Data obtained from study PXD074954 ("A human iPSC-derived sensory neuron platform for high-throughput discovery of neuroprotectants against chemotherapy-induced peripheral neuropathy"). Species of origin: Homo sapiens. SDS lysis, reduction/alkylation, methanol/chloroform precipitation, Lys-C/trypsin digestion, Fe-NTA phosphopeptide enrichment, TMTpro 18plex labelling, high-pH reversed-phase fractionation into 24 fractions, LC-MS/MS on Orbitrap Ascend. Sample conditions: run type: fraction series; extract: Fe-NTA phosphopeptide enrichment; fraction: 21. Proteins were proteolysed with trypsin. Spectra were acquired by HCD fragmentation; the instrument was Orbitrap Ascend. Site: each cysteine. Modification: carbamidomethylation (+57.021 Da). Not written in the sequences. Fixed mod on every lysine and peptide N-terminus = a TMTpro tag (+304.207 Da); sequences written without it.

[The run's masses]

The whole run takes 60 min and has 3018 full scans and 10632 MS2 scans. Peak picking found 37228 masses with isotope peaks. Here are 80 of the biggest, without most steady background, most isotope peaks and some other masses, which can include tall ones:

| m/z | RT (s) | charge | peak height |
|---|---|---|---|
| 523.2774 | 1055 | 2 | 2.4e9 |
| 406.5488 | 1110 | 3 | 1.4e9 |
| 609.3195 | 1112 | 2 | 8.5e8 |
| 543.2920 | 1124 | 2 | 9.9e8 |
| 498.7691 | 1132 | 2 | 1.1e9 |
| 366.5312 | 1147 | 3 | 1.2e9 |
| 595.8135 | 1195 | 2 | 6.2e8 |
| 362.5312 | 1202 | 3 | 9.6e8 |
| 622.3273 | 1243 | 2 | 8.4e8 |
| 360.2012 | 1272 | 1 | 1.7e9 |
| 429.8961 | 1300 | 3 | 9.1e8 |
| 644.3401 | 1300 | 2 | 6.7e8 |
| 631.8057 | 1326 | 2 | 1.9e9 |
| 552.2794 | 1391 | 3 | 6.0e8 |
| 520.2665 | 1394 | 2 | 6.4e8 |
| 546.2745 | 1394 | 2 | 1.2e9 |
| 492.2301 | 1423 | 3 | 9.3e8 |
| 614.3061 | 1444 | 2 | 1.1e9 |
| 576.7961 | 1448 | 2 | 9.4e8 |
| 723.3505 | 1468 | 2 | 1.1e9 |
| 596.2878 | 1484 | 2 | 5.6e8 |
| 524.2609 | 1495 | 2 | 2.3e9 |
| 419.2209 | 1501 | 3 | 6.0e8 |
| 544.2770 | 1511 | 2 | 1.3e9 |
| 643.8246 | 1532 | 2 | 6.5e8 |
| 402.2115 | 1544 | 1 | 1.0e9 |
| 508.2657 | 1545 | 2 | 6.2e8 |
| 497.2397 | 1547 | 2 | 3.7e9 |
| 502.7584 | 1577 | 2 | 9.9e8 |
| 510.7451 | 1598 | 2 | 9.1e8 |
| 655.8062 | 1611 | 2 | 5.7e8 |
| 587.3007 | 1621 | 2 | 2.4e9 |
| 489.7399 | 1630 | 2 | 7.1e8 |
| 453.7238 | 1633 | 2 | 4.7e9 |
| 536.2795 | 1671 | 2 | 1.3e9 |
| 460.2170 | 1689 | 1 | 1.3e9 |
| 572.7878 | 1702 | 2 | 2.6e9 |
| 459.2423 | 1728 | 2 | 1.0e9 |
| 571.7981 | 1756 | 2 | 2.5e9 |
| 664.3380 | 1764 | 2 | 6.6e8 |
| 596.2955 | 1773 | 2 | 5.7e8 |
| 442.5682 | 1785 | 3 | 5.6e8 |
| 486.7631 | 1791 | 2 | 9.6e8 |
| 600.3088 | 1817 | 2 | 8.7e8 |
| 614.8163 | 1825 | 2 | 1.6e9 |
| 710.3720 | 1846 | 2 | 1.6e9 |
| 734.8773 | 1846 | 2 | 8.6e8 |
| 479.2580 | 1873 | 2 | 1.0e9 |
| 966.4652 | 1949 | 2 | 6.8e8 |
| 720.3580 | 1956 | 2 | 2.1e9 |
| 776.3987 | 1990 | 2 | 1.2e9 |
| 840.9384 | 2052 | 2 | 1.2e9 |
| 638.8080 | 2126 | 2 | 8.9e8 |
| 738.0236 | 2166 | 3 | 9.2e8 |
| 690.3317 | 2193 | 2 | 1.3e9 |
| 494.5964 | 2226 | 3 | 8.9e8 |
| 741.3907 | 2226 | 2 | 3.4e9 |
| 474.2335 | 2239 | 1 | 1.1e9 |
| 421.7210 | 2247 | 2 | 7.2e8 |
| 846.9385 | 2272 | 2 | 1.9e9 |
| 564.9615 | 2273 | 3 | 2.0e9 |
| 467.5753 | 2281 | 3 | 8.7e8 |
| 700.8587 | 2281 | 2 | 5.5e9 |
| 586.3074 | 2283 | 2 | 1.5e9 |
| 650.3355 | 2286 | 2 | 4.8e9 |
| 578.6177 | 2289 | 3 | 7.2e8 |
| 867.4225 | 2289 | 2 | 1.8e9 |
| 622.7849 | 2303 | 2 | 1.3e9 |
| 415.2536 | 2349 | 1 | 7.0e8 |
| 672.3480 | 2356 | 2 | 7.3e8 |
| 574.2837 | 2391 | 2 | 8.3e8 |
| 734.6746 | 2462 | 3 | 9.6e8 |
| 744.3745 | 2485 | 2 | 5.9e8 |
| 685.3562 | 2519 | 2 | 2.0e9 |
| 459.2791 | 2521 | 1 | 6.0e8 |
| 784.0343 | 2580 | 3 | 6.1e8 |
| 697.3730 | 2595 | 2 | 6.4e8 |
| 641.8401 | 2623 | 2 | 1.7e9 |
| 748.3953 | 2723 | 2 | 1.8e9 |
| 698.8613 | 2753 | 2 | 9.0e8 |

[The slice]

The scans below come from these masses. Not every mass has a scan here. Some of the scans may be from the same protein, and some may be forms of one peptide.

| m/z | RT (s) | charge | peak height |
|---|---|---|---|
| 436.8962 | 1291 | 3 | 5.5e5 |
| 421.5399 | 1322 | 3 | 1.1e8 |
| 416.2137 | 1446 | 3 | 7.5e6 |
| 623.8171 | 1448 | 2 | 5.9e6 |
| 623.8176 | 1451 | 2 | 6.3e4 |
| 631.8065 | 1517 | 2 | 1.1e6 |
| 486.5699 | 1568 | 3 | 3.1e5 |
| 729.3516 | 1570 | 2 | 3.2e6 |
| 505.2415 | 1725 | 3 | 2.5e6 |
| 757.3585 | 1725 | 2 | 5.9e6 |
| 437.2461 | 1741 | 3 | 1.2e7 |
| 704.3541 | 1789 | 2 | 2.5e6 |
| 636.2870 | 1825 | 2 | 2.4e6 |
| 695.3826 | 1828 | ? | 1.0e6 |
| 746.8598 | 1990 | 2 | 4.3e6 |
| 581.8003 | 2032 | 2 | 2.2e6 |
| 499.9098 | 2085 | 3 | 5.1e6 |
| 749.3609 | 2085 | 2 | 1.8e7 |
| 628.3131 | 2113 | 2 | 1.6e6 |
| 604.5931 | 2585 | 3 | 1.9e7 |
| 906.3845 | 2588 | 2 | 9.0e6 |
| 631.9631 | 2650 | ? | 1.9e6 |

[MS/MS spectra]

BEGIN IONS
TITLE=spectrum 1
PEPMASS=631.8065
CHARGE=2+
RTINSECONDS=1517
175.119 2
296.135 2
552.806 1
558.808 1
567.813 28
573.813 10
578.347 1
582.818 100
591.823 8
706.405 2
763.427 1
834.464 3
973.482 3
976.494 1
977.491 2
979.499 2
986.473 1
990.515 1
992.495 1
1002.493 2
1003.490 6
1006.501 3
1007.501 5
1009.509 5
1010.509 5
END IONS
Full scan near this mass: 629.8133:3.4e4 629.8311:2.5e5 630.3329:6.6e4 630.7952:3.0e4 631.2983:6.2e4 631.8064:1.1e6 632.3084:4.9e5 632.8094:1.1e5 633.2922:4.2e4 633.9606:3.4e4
Ranked matches:
  SSVQGASS[Phospho]R: 0.55
  SSVQGAS[Phospho]SR: 0.45
The site of the modification is ambiguous.
Peak labels (best match): y1 (175.12); b3 (578.35); precursor-H3PO4(2+) (582.82); b4 (706.41); b5 (763.43); b6 (834.46); b8-H3PO4 (990.52)

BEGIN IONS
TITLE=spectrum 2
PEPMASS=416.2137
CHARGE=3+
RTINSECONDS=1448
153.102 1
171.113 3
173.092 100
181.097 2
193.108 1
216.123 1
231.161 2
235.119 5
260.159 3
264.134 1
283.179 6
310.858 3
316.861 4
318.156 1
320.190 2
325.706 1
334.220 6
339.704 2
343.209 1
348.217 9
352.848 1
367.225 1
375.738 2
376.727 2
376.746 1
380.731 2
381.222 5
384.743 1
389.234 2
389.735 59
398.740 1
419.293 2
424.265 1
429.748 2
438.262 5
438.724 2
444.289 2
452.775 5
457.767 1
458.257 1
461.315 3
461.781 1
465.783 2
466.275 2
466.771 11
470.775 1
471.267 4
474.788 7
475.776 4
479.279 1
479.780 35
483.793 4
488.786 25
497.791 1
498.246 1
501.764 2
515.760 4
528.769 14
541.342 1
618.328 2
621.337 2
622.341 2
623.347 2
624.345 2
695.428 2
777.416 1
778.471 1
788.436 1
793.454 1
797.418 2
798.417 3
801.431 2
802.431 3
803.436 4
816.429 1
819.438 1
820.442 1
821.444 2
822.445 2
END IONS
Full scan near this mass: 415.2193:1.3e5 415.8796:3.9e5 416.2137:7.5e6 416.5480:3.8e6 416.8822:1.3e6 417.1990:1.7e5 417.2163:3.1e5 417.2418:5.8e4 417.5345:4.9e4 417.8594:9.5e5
Ranked matches:
  RPHT[Phospho]PTPG: 0.85
Peak labels: y2 (173.09); b1(2+) (231.16); internal-PH (235.12); b3-NH3(2+) (339.70); b3(2+) (348.22); b4-H3PO4(2+) (389.74); b5-H3PO4(2+) (438.26); b4(2+) (438.72); b1 (461.32); b6-H3PO4(2+) (488.79); b6-H2O(2+) (528.77); b2-NH3 (541.34); b3 (695.43); b4-H3PO4 (778.47)

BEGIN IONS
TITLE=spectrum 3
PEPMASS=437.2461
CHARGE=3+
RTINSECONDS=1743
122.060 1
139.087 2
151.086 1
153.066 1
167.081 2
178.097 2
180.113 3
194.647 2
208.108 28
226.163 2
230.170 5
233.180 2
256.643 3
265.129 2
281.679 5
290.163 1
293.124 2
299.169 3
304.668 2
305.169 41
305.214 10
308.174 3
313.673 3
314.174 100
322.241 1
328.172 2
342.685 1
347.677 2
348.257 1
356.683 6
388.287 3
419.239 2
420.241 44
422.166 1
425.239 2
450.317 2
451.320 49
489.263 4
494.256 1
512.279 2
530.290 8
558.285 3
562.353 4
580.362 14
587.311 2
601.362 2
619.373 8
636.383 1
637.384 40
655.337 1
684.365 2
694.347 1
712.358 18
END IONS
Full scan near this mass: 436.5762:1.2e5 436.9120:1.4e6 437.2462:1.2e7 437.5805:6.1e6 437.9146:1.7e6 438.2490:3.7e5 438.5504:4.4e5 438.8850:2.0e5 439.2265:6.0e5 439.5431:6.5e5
Ranked matches:
  DS[Dehydrated]SPGEK: 0.50
  DSS[Dehydrated]PGEK: 0.40
The site of the modification is ambiguous.
Peak labels (best match): y1(2+) (226.16); y2-H2O(2+) (281.68); intact tag (305.21); b1 (420.24); y1 (451.32); b2 (489.26); b3-H2O (558.29); y2-H2O (562.35); y2 (580.36); y3-H2O (619.37); y3 (637.38); b4-H2O (655.34); b5-H2O (712.36)

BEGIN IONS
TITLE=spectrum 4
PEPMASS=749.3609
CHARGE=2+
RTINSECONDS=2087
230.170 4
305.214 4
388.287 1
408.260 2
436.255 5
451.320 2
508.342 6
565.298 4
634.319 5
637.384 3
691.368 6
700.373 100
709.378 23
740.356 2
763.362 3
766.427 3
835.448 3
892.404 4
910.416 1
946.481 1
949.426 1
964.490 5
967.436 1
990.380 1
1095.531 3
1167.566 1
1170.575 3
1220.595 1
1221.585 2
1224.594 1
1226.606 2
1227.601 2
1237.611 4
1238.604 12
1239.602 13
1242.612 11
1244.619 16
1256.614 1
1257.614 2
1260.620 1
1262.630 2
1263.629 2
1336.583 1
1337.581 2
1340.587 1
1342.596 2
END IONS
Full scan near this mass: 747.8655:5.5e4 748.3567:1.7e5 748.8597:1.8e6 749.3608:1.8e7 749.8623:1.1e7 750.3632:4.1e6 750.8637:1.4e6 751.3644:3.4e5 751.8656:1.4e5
Ranked matches:
  MES[Phospho]EEGK: 0.99
Peak labels: intact tag (305.21); a1 (408.26); b1 (436.26); y1 (451.32); y2 (508.34); b2 (565.30); b3-H3PO4 (634.32); y3 (637.38); precursor-H3PO4(2+) (700.37); precursor-H2O(2+) (740.36); b4-H3PO4 (763.36); y4 (766.43); y5-H3PO4 (835.45); b5-H3PO4 (892.40); b6-H3PO4 (949.43); y6-H3PO4 (964.49); b5 (990.38)

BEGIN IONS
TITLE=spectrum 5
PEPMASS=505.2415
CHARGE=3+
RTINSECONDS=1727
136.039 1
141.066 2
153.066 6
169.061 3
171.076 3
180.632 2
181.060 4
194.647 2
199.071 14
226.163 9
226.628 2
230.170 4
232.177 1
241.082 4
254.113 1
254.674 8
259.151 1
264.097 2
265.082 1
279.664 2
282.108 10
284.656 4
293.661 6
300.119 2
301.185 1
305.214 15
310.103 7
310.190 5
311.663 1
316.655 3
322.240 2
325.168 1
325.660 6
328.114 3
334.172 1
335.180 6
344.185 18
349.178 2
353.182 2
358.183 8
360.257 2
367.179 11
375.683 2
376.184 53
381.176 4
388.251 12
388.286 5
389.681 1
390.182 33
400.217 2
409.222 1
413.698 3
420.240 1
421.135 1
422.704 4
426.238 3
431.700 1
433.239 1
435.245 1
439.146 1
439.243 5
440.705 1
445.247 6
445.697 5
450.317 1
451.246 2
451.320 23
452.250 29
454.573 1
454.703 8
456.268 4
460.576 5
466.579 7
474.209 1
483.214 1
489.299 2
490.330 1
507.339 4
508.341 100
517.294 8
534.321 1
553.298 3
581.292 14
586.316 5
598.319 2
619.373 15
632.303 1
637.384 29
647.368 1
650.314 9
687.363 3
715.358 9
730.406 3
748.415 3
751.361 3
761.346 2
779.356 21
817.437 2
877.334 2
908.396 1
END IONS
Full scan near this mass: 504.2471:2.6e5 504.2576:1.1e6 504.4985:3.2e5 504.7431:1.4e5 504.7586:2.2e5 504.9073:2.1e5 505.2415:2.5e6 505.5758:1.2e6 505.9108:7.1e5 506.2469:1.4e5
Relative to scan 4, the neutral mass is about 16.00 Da heavier. Shared peaks include scan 4's y1, y2 and y3. Shifted by that mass: scan 4's b1 to 452.25, b2 to 581.29.
Ranked matches:
  M[Oxidation]ES[Phospho]EEGK: 0.99
Peak labels: y1(2+) (226.16); y2(2+) (254.67); intact tag (305.21); y3-H2O(2+) (310.19); y1 (451.32); b1 (452.25); y2-H2O (490.33); y2 (508.34); b2-CH4SO (517.29); a2 (553.30); b2 (581.29); y3-H2O (619.37); y3 (637.38); b3-H3PO4 (650.31); y4-H2O (748.42); b4-H3PO4 (779.36); b4 (877.33); b5-H3PO4 (908.40)

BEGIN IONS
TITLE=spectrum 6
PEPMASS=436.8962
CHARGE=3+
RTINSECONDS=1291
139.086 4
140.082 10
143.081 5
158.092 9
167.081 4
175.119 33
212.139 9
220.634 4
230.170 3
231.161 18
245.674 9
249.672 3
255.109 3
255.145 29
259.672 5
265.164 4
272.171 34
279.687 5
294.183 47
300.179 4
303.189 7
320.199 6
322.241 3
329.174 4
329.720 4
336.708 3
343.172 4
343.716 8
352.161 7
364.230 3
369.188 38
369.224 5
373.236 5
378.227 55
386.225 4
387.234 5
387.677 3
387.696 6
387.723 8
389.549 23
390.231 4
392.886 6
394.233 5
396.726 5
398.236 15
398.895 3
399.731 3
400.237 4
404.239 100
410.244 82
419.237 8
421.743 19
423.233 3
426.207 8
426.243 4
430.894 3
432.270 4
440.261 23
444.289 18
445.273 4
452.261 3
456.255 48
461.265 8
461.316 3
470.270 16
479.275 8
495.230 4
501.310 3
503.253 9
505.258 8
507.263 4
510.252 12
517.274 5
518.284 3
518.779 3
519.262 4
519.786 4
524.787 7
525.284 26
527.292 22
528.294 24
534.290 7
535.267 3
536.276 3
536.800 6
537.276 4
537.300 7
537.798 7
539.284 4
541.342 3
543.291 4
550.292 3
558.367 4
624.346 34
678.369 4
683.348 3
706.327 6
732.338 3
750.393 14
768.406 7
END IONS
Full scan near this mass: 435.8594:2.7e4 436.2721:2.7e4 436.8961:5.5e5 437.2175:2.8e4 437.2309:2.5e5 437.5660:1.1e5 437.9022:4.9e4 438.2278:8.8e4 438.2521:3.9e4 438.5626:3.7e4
Ranked matches:
  RPQS[Phospho]PSPR: 0.98
Peak labels: y1-NH3 (158.09); y1 (175.12); b1(2+) (231.16); y2-NH3 (255.15); y2 (272.17); b2(2+) (279.69); b3(2+) (343.72); b4-H3PO4(2+) (378.23); precursor-H3PO4(3+) (404.24); precursor-H2O(3+) (430.89); y4 (456.26); b1 (461.32); b6-H3PO4(2+) (470.27); b6-H2O(2+) (510.25); b6(2+) (519.26); b2-NH3 (541.34); b2 (558.37); y7-H3PO4 (750.39)

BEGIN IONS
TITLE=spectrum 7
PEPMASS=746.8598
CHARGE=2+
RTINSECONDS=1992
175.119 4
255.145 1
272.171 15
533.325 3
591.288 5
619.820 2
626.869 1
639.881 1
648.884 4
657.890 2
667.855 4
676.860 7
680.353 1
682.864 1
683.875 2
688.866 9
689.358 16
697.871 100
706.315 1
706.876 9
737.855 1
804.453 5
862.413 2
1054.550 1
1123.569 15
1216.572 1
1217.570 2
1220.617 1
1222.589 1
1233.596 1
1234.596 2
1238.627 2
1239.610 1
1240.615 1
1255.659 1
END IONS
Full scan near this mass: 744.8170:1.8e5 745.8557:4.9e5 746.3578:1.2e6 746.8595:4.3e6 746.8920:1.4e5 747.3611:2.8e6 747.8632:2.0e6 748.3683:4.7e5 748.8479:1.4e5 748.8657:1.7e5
Ranked matches:
  IDRDSYS[Phospho]PR: 0.99
Peak labels: y1 (175.12); y2-NH3 (255.15); y2 (272.17); b2 (533.33); y5-H3PO4 (591.29); precursor-H3PO4(2+) (697.87); y6-H3PO4 (706.32); precursor-H2O(2+) (737.86); b4 (804.45); y7-H3PO4 (862.41); b6 (1054.55); b7-H3PO4 (1123.57); b8-H3PO4 (1220.62)

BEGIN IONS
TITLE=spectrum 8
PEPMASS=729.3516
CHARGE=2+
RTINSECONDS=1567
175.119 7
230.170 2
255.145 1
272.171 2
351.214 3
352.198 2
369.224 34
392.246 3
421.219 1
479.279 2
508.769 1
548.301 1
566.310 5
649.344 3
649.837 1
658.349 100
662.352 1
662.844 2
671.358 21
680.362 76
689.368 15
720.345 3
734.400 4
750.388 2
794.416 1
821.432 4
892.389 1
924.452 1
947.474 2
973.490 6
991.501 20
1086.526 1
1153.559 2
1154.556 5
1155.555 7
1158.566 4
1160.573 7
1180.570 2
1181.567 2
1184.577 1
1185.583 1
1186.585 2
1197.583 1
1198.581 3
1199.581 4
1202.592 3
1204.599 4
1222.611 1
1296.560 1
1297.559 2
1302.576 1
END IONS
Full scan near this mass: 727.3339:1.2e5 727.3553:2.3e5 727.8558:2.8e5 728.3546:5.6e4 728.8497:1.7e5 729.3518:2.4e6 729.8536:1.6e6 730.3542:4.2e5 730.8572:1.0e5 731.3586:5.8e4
Ranked matches:
  SSSPASTS[Phospho]PPR: 0.90
  SSSPAST[Phospho]SPPR: 0.05
The site of the modification is ambiguous.
Peak labels (best match): y1 (175.12); y2-NH3 (255.15); y2 (272.17); y3-H2O (351.21); y3-NH3 (352.20); y3 (369.22); b1 (392.25); b2 (479.28); b3-H2O (548.30); b3 (566.31); precursor-H3PO4(2+) (680.36); precursor-H2O(2+) (720.35); b5 (734.40); y8-H3PO4 (794.42); b6 (821.43); y8 (892.39); b8-H3PO4 (991.50)

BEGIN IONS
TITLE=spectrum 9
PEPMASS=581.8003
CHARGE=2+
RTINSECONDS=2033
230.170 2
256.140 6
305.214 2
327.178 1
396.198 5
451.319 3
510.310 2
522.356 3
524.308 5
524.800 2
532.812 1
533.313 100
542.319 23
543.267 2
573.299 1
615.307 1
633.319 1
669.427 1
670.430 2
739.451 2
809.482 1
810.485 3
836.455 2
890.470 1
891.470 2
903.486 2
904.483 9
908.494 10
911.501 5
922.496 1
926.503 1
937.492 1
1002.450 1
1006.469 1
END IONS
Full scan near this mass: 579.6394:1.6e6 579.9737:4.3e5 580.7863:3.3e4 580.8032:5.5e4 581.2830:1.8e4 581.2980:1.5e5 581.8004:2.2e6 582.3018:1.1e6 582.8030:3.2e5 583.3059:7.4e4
Ranked matches: no peptide assigned

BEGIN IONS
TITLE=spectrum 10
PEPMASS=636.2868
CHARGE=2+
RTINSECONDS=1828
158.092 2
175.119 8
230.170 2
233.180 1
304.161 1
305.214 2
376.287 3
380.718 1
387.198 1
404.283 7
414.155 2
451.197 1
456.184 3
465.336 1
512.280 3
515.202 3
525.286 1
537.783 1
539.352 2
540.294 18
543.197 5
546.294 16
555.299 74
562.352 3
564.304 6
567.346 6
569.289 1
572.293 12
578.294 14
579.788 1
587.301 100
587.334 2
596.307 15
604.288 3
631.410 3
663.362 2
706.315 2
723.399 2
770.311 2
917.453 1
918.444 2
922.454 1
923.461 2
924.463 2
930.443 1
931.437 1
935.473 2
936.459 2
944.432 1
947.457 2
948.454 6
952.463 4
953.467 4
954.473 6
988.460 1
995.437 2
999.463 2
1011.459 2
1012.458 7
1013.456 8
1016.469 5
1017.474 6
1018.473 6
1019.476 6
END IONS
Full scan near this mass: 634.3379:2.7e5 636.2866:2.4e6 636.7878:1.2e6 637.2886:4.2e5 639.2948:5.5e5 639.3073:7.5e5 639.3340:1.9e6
Ranked matches:
  VYSS[Phospho]M[Oxidation]ER: 0.65
  VYS[Phospho]SM[Oxidation]ER: 0.35
The site of the modification is ambiguous.
Peak labels (best match): y1-NH3 (158.09); y1 (175.12); y2 (304.16); intact tag (305.21); a1 (376.29); y3-CH4SO (387.20); b1 (404.28); y3 (451.20); a2 (539.35); b2 (567.35); precursor-H3PO4(2+) (587.30); precursor-CH4SO(2+) (604.29); b4-H3PO4 (723.40); y6-H3PO4 (770.31)

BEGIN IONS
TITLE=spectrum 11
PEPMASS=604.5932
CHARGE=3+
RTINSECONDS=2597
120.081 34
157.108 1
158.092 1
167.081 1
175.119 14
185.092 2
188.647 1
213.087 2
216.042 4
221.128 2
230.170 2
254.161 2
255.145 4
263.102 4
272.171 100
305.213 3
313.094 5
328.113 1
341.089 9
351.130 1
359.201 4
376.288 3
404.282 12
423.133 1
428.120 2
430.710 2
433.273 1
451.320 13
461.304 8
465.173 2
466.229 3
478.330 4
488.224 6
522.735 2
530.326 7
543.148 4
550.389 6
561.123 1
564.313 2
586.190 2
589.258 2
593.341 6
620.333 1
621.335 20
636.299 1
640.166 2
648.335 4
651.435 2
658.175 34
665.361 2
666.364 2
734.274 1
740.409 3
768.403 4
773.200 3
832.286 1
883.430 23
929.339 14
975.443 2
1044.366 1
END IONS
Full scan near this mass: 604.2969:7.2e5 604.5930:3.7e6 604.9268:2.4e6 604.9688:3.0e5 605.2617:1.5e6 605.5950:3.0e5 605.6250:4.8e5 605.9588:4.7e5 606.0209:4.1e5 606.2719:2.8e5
Ranked matches:
  VGCFDPY[Phospho]SDDPR: 0.98
Peak labels: immonium F (120.08); y1-H2O (157.11); y1-NH3 (158.09); y1 (175.12); internal-DP-CO (185.09); internal-DP (213.09); immonium Y(ph) (216.04); y2-H2O (254.16); y2-NH3 (255.15); internal-FD (263.10); y2 (272.17); intact tag (305.21); internal-PY[Phospho]-CO (313.09); internal-DDP (328.11); internal-PY[Phospho] (341.09); a1 (376.29); b1 (404.28); internal-CFD (423.13); internal-PY[Phospho]S (428.12); b2 (461.30); y7(2+) (465.17); internal-DPY[Phospho]S (543.15); internal-Y[Phospho]SDD (561.12); y5 (589.26); a3 (593.34); b3 (621.34); internal-PY[Phospho]SDD (658.18); a4 (740.41); b4 (768.40); y6 (832.29); b5 (883.43); y7 (929.34); y8 (1044.37)

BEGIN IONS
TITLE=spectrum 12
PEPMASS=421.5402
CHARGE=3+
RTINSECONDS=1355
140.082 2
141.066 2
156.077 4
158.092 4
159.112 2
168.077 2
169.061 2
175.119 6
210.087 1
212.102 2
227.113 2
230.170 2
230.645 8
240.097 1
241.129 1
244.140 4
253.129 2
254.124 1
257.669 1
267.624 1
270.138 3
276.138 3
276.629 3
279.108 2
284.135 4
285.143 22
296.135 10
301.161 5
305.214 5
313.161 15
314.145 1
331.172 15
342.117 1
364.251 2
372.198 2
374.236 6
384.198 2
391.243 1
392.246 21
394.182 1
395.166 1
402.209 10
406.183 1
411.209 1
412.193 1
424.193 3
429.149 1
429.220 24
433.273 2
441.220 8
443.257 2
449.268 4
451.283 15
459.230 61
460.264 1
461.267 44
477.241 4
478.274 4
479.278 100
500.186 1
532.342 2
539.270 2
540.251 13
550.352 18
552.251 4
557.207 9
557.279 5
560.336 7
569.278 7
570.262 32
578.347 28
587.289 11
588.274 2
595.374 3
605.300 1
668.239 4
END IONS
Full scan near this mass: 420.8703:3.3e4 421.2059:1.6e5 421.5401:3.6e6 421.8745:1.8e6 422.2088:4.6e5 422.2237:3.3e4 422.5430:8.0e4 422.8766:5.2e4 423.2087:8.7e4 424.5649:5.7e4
Ranked matches:
  SSVQGASS[Phospho]R: 0.95
Peak labels: y1-NH3 (158.09); y1 (175.12); y2-H3PO4 (244.14); y5(2+) (279.11); intact tag (305.21); y3-H3PO4 (331.17); y2 (342.12); a1 (364.25); b1 (392.25); y4-H3PO4 (402.21); y3 (429.15); a2 (451.28); y5-H3PO4 (459.23); b2-H2O (461.27); b2 (479.28); y4 (500.19); a3 (550.35); y5 (557.21); b3-H2O (560.34); b3 (578.35); y6-H3PO4 (587.29); y6-NH3 (668.24)

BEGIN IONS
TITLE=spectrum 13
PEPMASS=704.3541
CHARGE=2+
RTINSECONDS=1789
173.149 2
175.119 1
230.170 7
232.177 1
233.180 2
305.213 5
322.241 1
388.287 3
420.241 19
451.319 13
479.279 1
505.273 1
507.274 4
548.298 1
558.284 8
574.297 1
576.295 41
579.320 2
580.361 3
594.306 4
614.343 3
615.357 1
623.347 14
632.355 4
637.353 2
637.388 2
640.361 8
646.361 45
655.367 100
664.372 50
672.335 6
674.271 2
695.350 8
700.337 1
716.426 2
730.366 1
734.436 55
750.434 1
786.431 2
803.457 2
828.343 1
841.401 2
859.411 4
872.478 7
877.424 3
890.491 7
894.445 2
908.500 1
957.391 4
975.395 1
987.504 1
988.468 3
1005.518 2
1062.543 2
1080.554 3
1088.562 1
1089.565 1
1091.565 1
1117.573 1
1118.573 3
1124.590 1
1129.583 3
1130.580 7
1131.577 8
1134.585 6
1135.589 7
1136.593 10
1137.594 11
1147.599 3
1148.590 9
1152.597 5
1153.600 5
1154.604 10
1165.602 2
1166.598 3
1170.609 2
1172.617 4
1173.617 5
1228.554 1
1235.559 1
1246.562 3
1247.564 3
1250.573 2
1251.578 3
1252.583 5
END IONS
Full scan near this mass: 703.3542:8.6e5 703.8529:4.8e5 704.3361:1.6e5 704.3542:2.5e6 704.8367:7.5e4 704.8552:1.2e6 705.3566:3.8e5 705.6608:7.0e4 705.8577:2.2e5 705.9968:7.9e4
Ranked matches:
  DSS[Phospho]PGEK: 0.99
Peak labels: intact tag (305.21); b1 (420.24); y1 (451.32); a2 (479.28); b2 (507.27); b3-H3PO4 (576.30); y2 (580.36); y3 (637.39); precursor-H3PO4(2+) (655.37); b3 (674.27); precursor-H2O(2+) (695.35); y4-H2O (716.43); b5-H3PO4 (730.37); y4 (734.44); y5-H3PO4 (803.46); b5 (828.34); b6-H3PO4 (859.41); y6-H3PO4 (890.49); b6 (957.39); y6 (988.47)

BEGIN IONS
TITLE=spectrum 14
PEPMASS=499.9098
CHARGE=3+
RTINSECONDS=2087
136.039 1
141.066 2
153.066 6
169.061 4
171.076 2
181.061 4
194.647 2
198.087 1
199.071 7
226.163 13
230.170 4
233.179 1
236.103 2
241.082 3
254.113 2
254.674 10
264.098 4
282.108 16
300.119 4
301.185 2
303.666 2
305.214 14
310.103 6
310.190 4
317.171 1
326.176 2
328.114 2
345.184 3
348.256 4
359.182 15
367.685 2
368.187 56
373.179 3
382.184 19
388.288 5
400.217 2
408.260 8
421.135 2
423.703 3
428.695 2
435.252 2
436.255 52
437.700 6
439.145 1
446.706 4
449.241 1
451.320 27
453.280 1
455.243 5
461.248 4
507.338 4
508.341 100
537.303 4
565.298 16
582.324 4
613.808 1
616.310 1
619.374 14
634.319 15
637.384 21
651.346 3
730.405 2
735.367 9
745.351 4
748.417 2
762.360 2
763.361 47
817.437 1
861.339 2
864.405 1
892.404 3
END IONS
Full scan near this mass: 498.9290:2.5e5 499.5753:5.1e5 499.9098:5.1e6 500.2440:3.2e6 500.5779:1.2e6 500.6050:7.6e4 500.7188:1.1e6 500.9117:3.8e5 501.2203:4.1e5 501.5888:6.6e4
Same neutral mass as scan 4, in a different charge state and at about the same time. Recurring here: scan 4's b1, b2, y1, y2 and y3.
Ranked matches:
  MES[Phospho]EEGK: 0.99
Peak labels: y1(2+) (226.16); y2(2+) (254.67); intact tag (305.21); y3-H2O(2+) (310.19); a1 (408.26); b1 (436.26); y1 (451.32); y2 (508.34); a2 (537.30); b2 (565.30); y3-H2O (619.37); b3-H3PO4 (634.32); y3 (637.38); y4-H2O (748.42); b4-H3PO4 (763.36); b4 (861.34); b5-H3PO4 (892.40)

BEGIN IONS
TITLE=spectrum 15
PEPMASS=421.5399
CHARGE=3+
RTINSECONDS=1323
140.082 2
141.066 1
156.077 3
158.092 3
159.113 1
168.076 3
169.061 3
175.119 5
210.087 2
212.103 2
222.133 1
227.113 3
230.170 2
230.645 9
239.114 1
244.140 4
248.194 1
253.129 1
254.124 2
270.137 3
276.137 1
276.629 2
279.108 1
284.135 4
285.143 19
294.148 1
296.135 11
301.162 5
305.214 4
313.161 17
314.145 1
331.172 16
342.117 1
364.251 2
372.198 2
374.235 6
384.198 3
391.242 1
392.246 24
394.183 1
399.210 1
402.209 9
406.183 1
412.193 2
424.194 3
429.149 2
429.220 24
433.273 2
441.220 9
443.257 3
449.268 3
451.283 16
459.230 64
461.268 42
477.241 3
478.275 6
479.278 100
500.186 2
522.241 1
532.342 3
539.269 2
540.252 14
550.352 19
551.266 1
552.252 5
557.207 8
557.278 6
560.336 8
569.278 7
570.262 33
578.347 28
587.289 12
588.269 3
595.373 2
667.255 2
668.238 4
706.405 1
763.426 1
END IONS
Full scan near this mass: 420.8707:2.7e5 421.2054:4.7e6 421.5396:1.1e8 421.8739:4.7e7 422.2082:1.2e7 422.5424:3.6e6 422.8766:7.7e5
Same precursor as scan 12. Recurring here: scan 12's b2, b3, y1, y2, y3, y4, y5 and y5(2+).
Ranked matches:
  SSVQGASS[Phospho]R: 0.95
Peak labels: y1-NH3 (158.09); y1 (175.12); y2-H3PO4 (244.14); y5(2+) (279.11); y6-H3PO4(2+) (294.15); intact tag (305.21); y3-H3PO4 (331.17); y2 (342.12); a1 (364.25); b1 (392.25); y4-H3PO4 (402.21); y3 (429.15); a2 (451.28); y5-H3PO4 (459.23); b2-H2O (461.27); b2 (479.28); y4 (500.19); a3 (550.35); y5 (557.21); b3-H2O (560.34); b3 (578.35); y6-H3PO4 (587.29); y6-H2O (667.26); y6-NH3 (668.24); b4 (706.41); b5 (763.43)

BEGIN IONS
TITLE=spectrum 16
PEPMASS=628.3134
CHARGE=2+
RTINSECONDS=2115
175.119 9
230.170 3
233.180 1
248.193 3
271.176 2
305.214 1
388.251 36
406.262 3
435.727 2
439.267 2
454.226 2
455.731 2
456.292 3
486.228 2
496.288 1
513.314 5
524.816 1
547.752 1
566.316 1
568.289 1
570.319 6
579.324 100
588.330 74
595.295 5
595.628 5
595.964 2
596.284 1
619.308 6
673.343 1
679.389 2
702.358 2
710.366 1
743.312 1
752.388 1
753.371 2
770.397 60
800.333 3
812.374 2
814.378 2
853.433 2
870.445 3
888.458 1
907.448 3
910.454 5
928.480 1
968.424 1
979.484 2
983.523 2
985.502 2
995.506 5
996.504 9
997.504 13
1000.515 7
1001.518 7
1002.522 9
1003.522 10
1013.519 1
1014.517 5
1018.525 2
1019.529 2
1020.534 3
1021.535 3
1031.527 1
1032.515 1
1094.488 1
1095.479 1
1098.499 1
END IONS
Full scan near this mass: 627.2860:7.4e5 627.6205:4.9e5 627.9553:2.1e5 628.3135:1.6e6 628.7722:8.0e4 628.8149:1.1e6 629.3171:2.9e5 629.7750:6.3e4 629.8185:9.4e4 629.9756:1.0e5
Ranked matches:
  T[Phospho]PCGPALR: 0.99
Peak labels: y1 (175.12); y2-NH3 (271.18); intact tag (305.21); y4-NH3 (439.27); y4 (456.29); b1 (486.23); y5-NH3 (496.29); y5 (513.31); precursor-H3PO4(2+) (579.32); internal-PCGPAL (596.28); precursor-H2O(2+) (619.31); y6 (673.34); b4-H3PO4 (702.36); b3 (743.31); y7-NH3 (753.37); y7 (770.40); b4 (800.33); b6-H3PO4 (870.45); b6 (968.42); b7-H3PO4 (983.52)

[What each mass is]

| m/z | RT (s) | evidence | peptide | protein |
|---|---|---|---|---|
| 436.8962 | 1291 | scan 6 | RPQS[Phospho]PSPR | SCAF11 |
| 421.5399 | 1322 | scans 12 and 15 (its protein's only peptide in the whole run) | SSVQGASS[Phospho]R | BAG3 (rests on one peptide) |
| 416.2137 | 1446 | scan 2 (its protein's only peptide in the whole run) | RPHT[Phospho]PTPG | TRA2B (rests on one peptide) |
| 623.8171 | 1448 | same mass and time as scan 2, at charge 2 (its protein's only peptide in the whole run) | RPHT[Phospho]PTPG | TRA2B (rests on one peptide) |
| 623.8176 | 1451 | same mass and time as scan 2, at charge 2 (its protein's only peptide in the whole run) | RPHT[Phospho]PTPG | TRA2B (rests on one peptide) |
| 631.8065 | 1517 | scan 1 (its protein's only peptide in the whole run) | SSVQGASS[Phospho]R (site uncertain) | BAG3 (rests on one peptide) |
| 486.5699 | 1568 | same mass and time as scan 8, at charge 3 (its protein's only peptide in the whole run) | SSSPASTS[Phospho]PPR (site uncertain) | TCP11L2 (rests on one peptide) |
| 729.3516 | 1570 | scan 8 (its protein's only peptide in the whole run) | SSSPASTS[Phospho]PPR (site uncertain) | TCP11L2 (rests on one peptide) |
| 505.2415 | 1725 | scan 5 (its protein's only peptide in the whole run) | M[Oxidation]ES[Phospho]EEGK | PML (rests on one peptide) |
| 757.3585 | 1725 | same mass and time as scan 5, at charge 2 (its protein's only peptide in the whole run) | M[Oxidation]ES[Phospho]EEGK | PML (rests on one peptide) |
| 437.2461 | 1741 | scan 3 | DS[Dehydrated]SPGEK (site uncertain) | SCAF11 |
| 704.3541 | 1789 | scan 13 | DSS[Phospho]PGEK | SCAF11 |
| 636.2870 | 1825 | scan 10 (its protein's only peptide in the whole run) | VYSS[Phospho]M[Oxidation]ER (site uncertain) | MAST2 (rests on one peptide) |
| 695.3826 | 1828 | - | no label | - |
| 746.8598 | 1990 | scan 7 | IDRDSYS[Phospho]PR | SCAF11 |
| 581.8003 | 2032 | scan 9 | no label | - |
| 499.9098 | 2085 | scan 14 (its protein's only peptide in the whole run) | MES[Phospho]EEGK | PML (rests on one peptide) |
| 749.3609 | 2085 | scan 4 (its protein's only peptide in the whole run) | MES[Phospho]EEGK | PML (rests on one peptide) |
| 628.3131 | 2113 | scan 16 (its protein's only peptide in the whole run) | T[Phospho]PCGPALR | METTL16 (rests on one peptide) |
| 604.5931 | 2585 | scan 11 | VGCFDPY[Phospho]SDDPR | LLGL1 |
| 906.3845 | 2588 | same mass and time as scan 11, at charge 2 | VGCFDPY[Phospho]SDDPR | LLGL1 |
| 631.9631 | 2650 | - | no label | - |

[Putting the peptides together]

- Scans 3, 6, 7 and 13: 3 peptides of Protein SCAF11 (SCAF11, Q99590). These scans cover residues 813-820, 900-906 and 957-965 of its 1463 residues.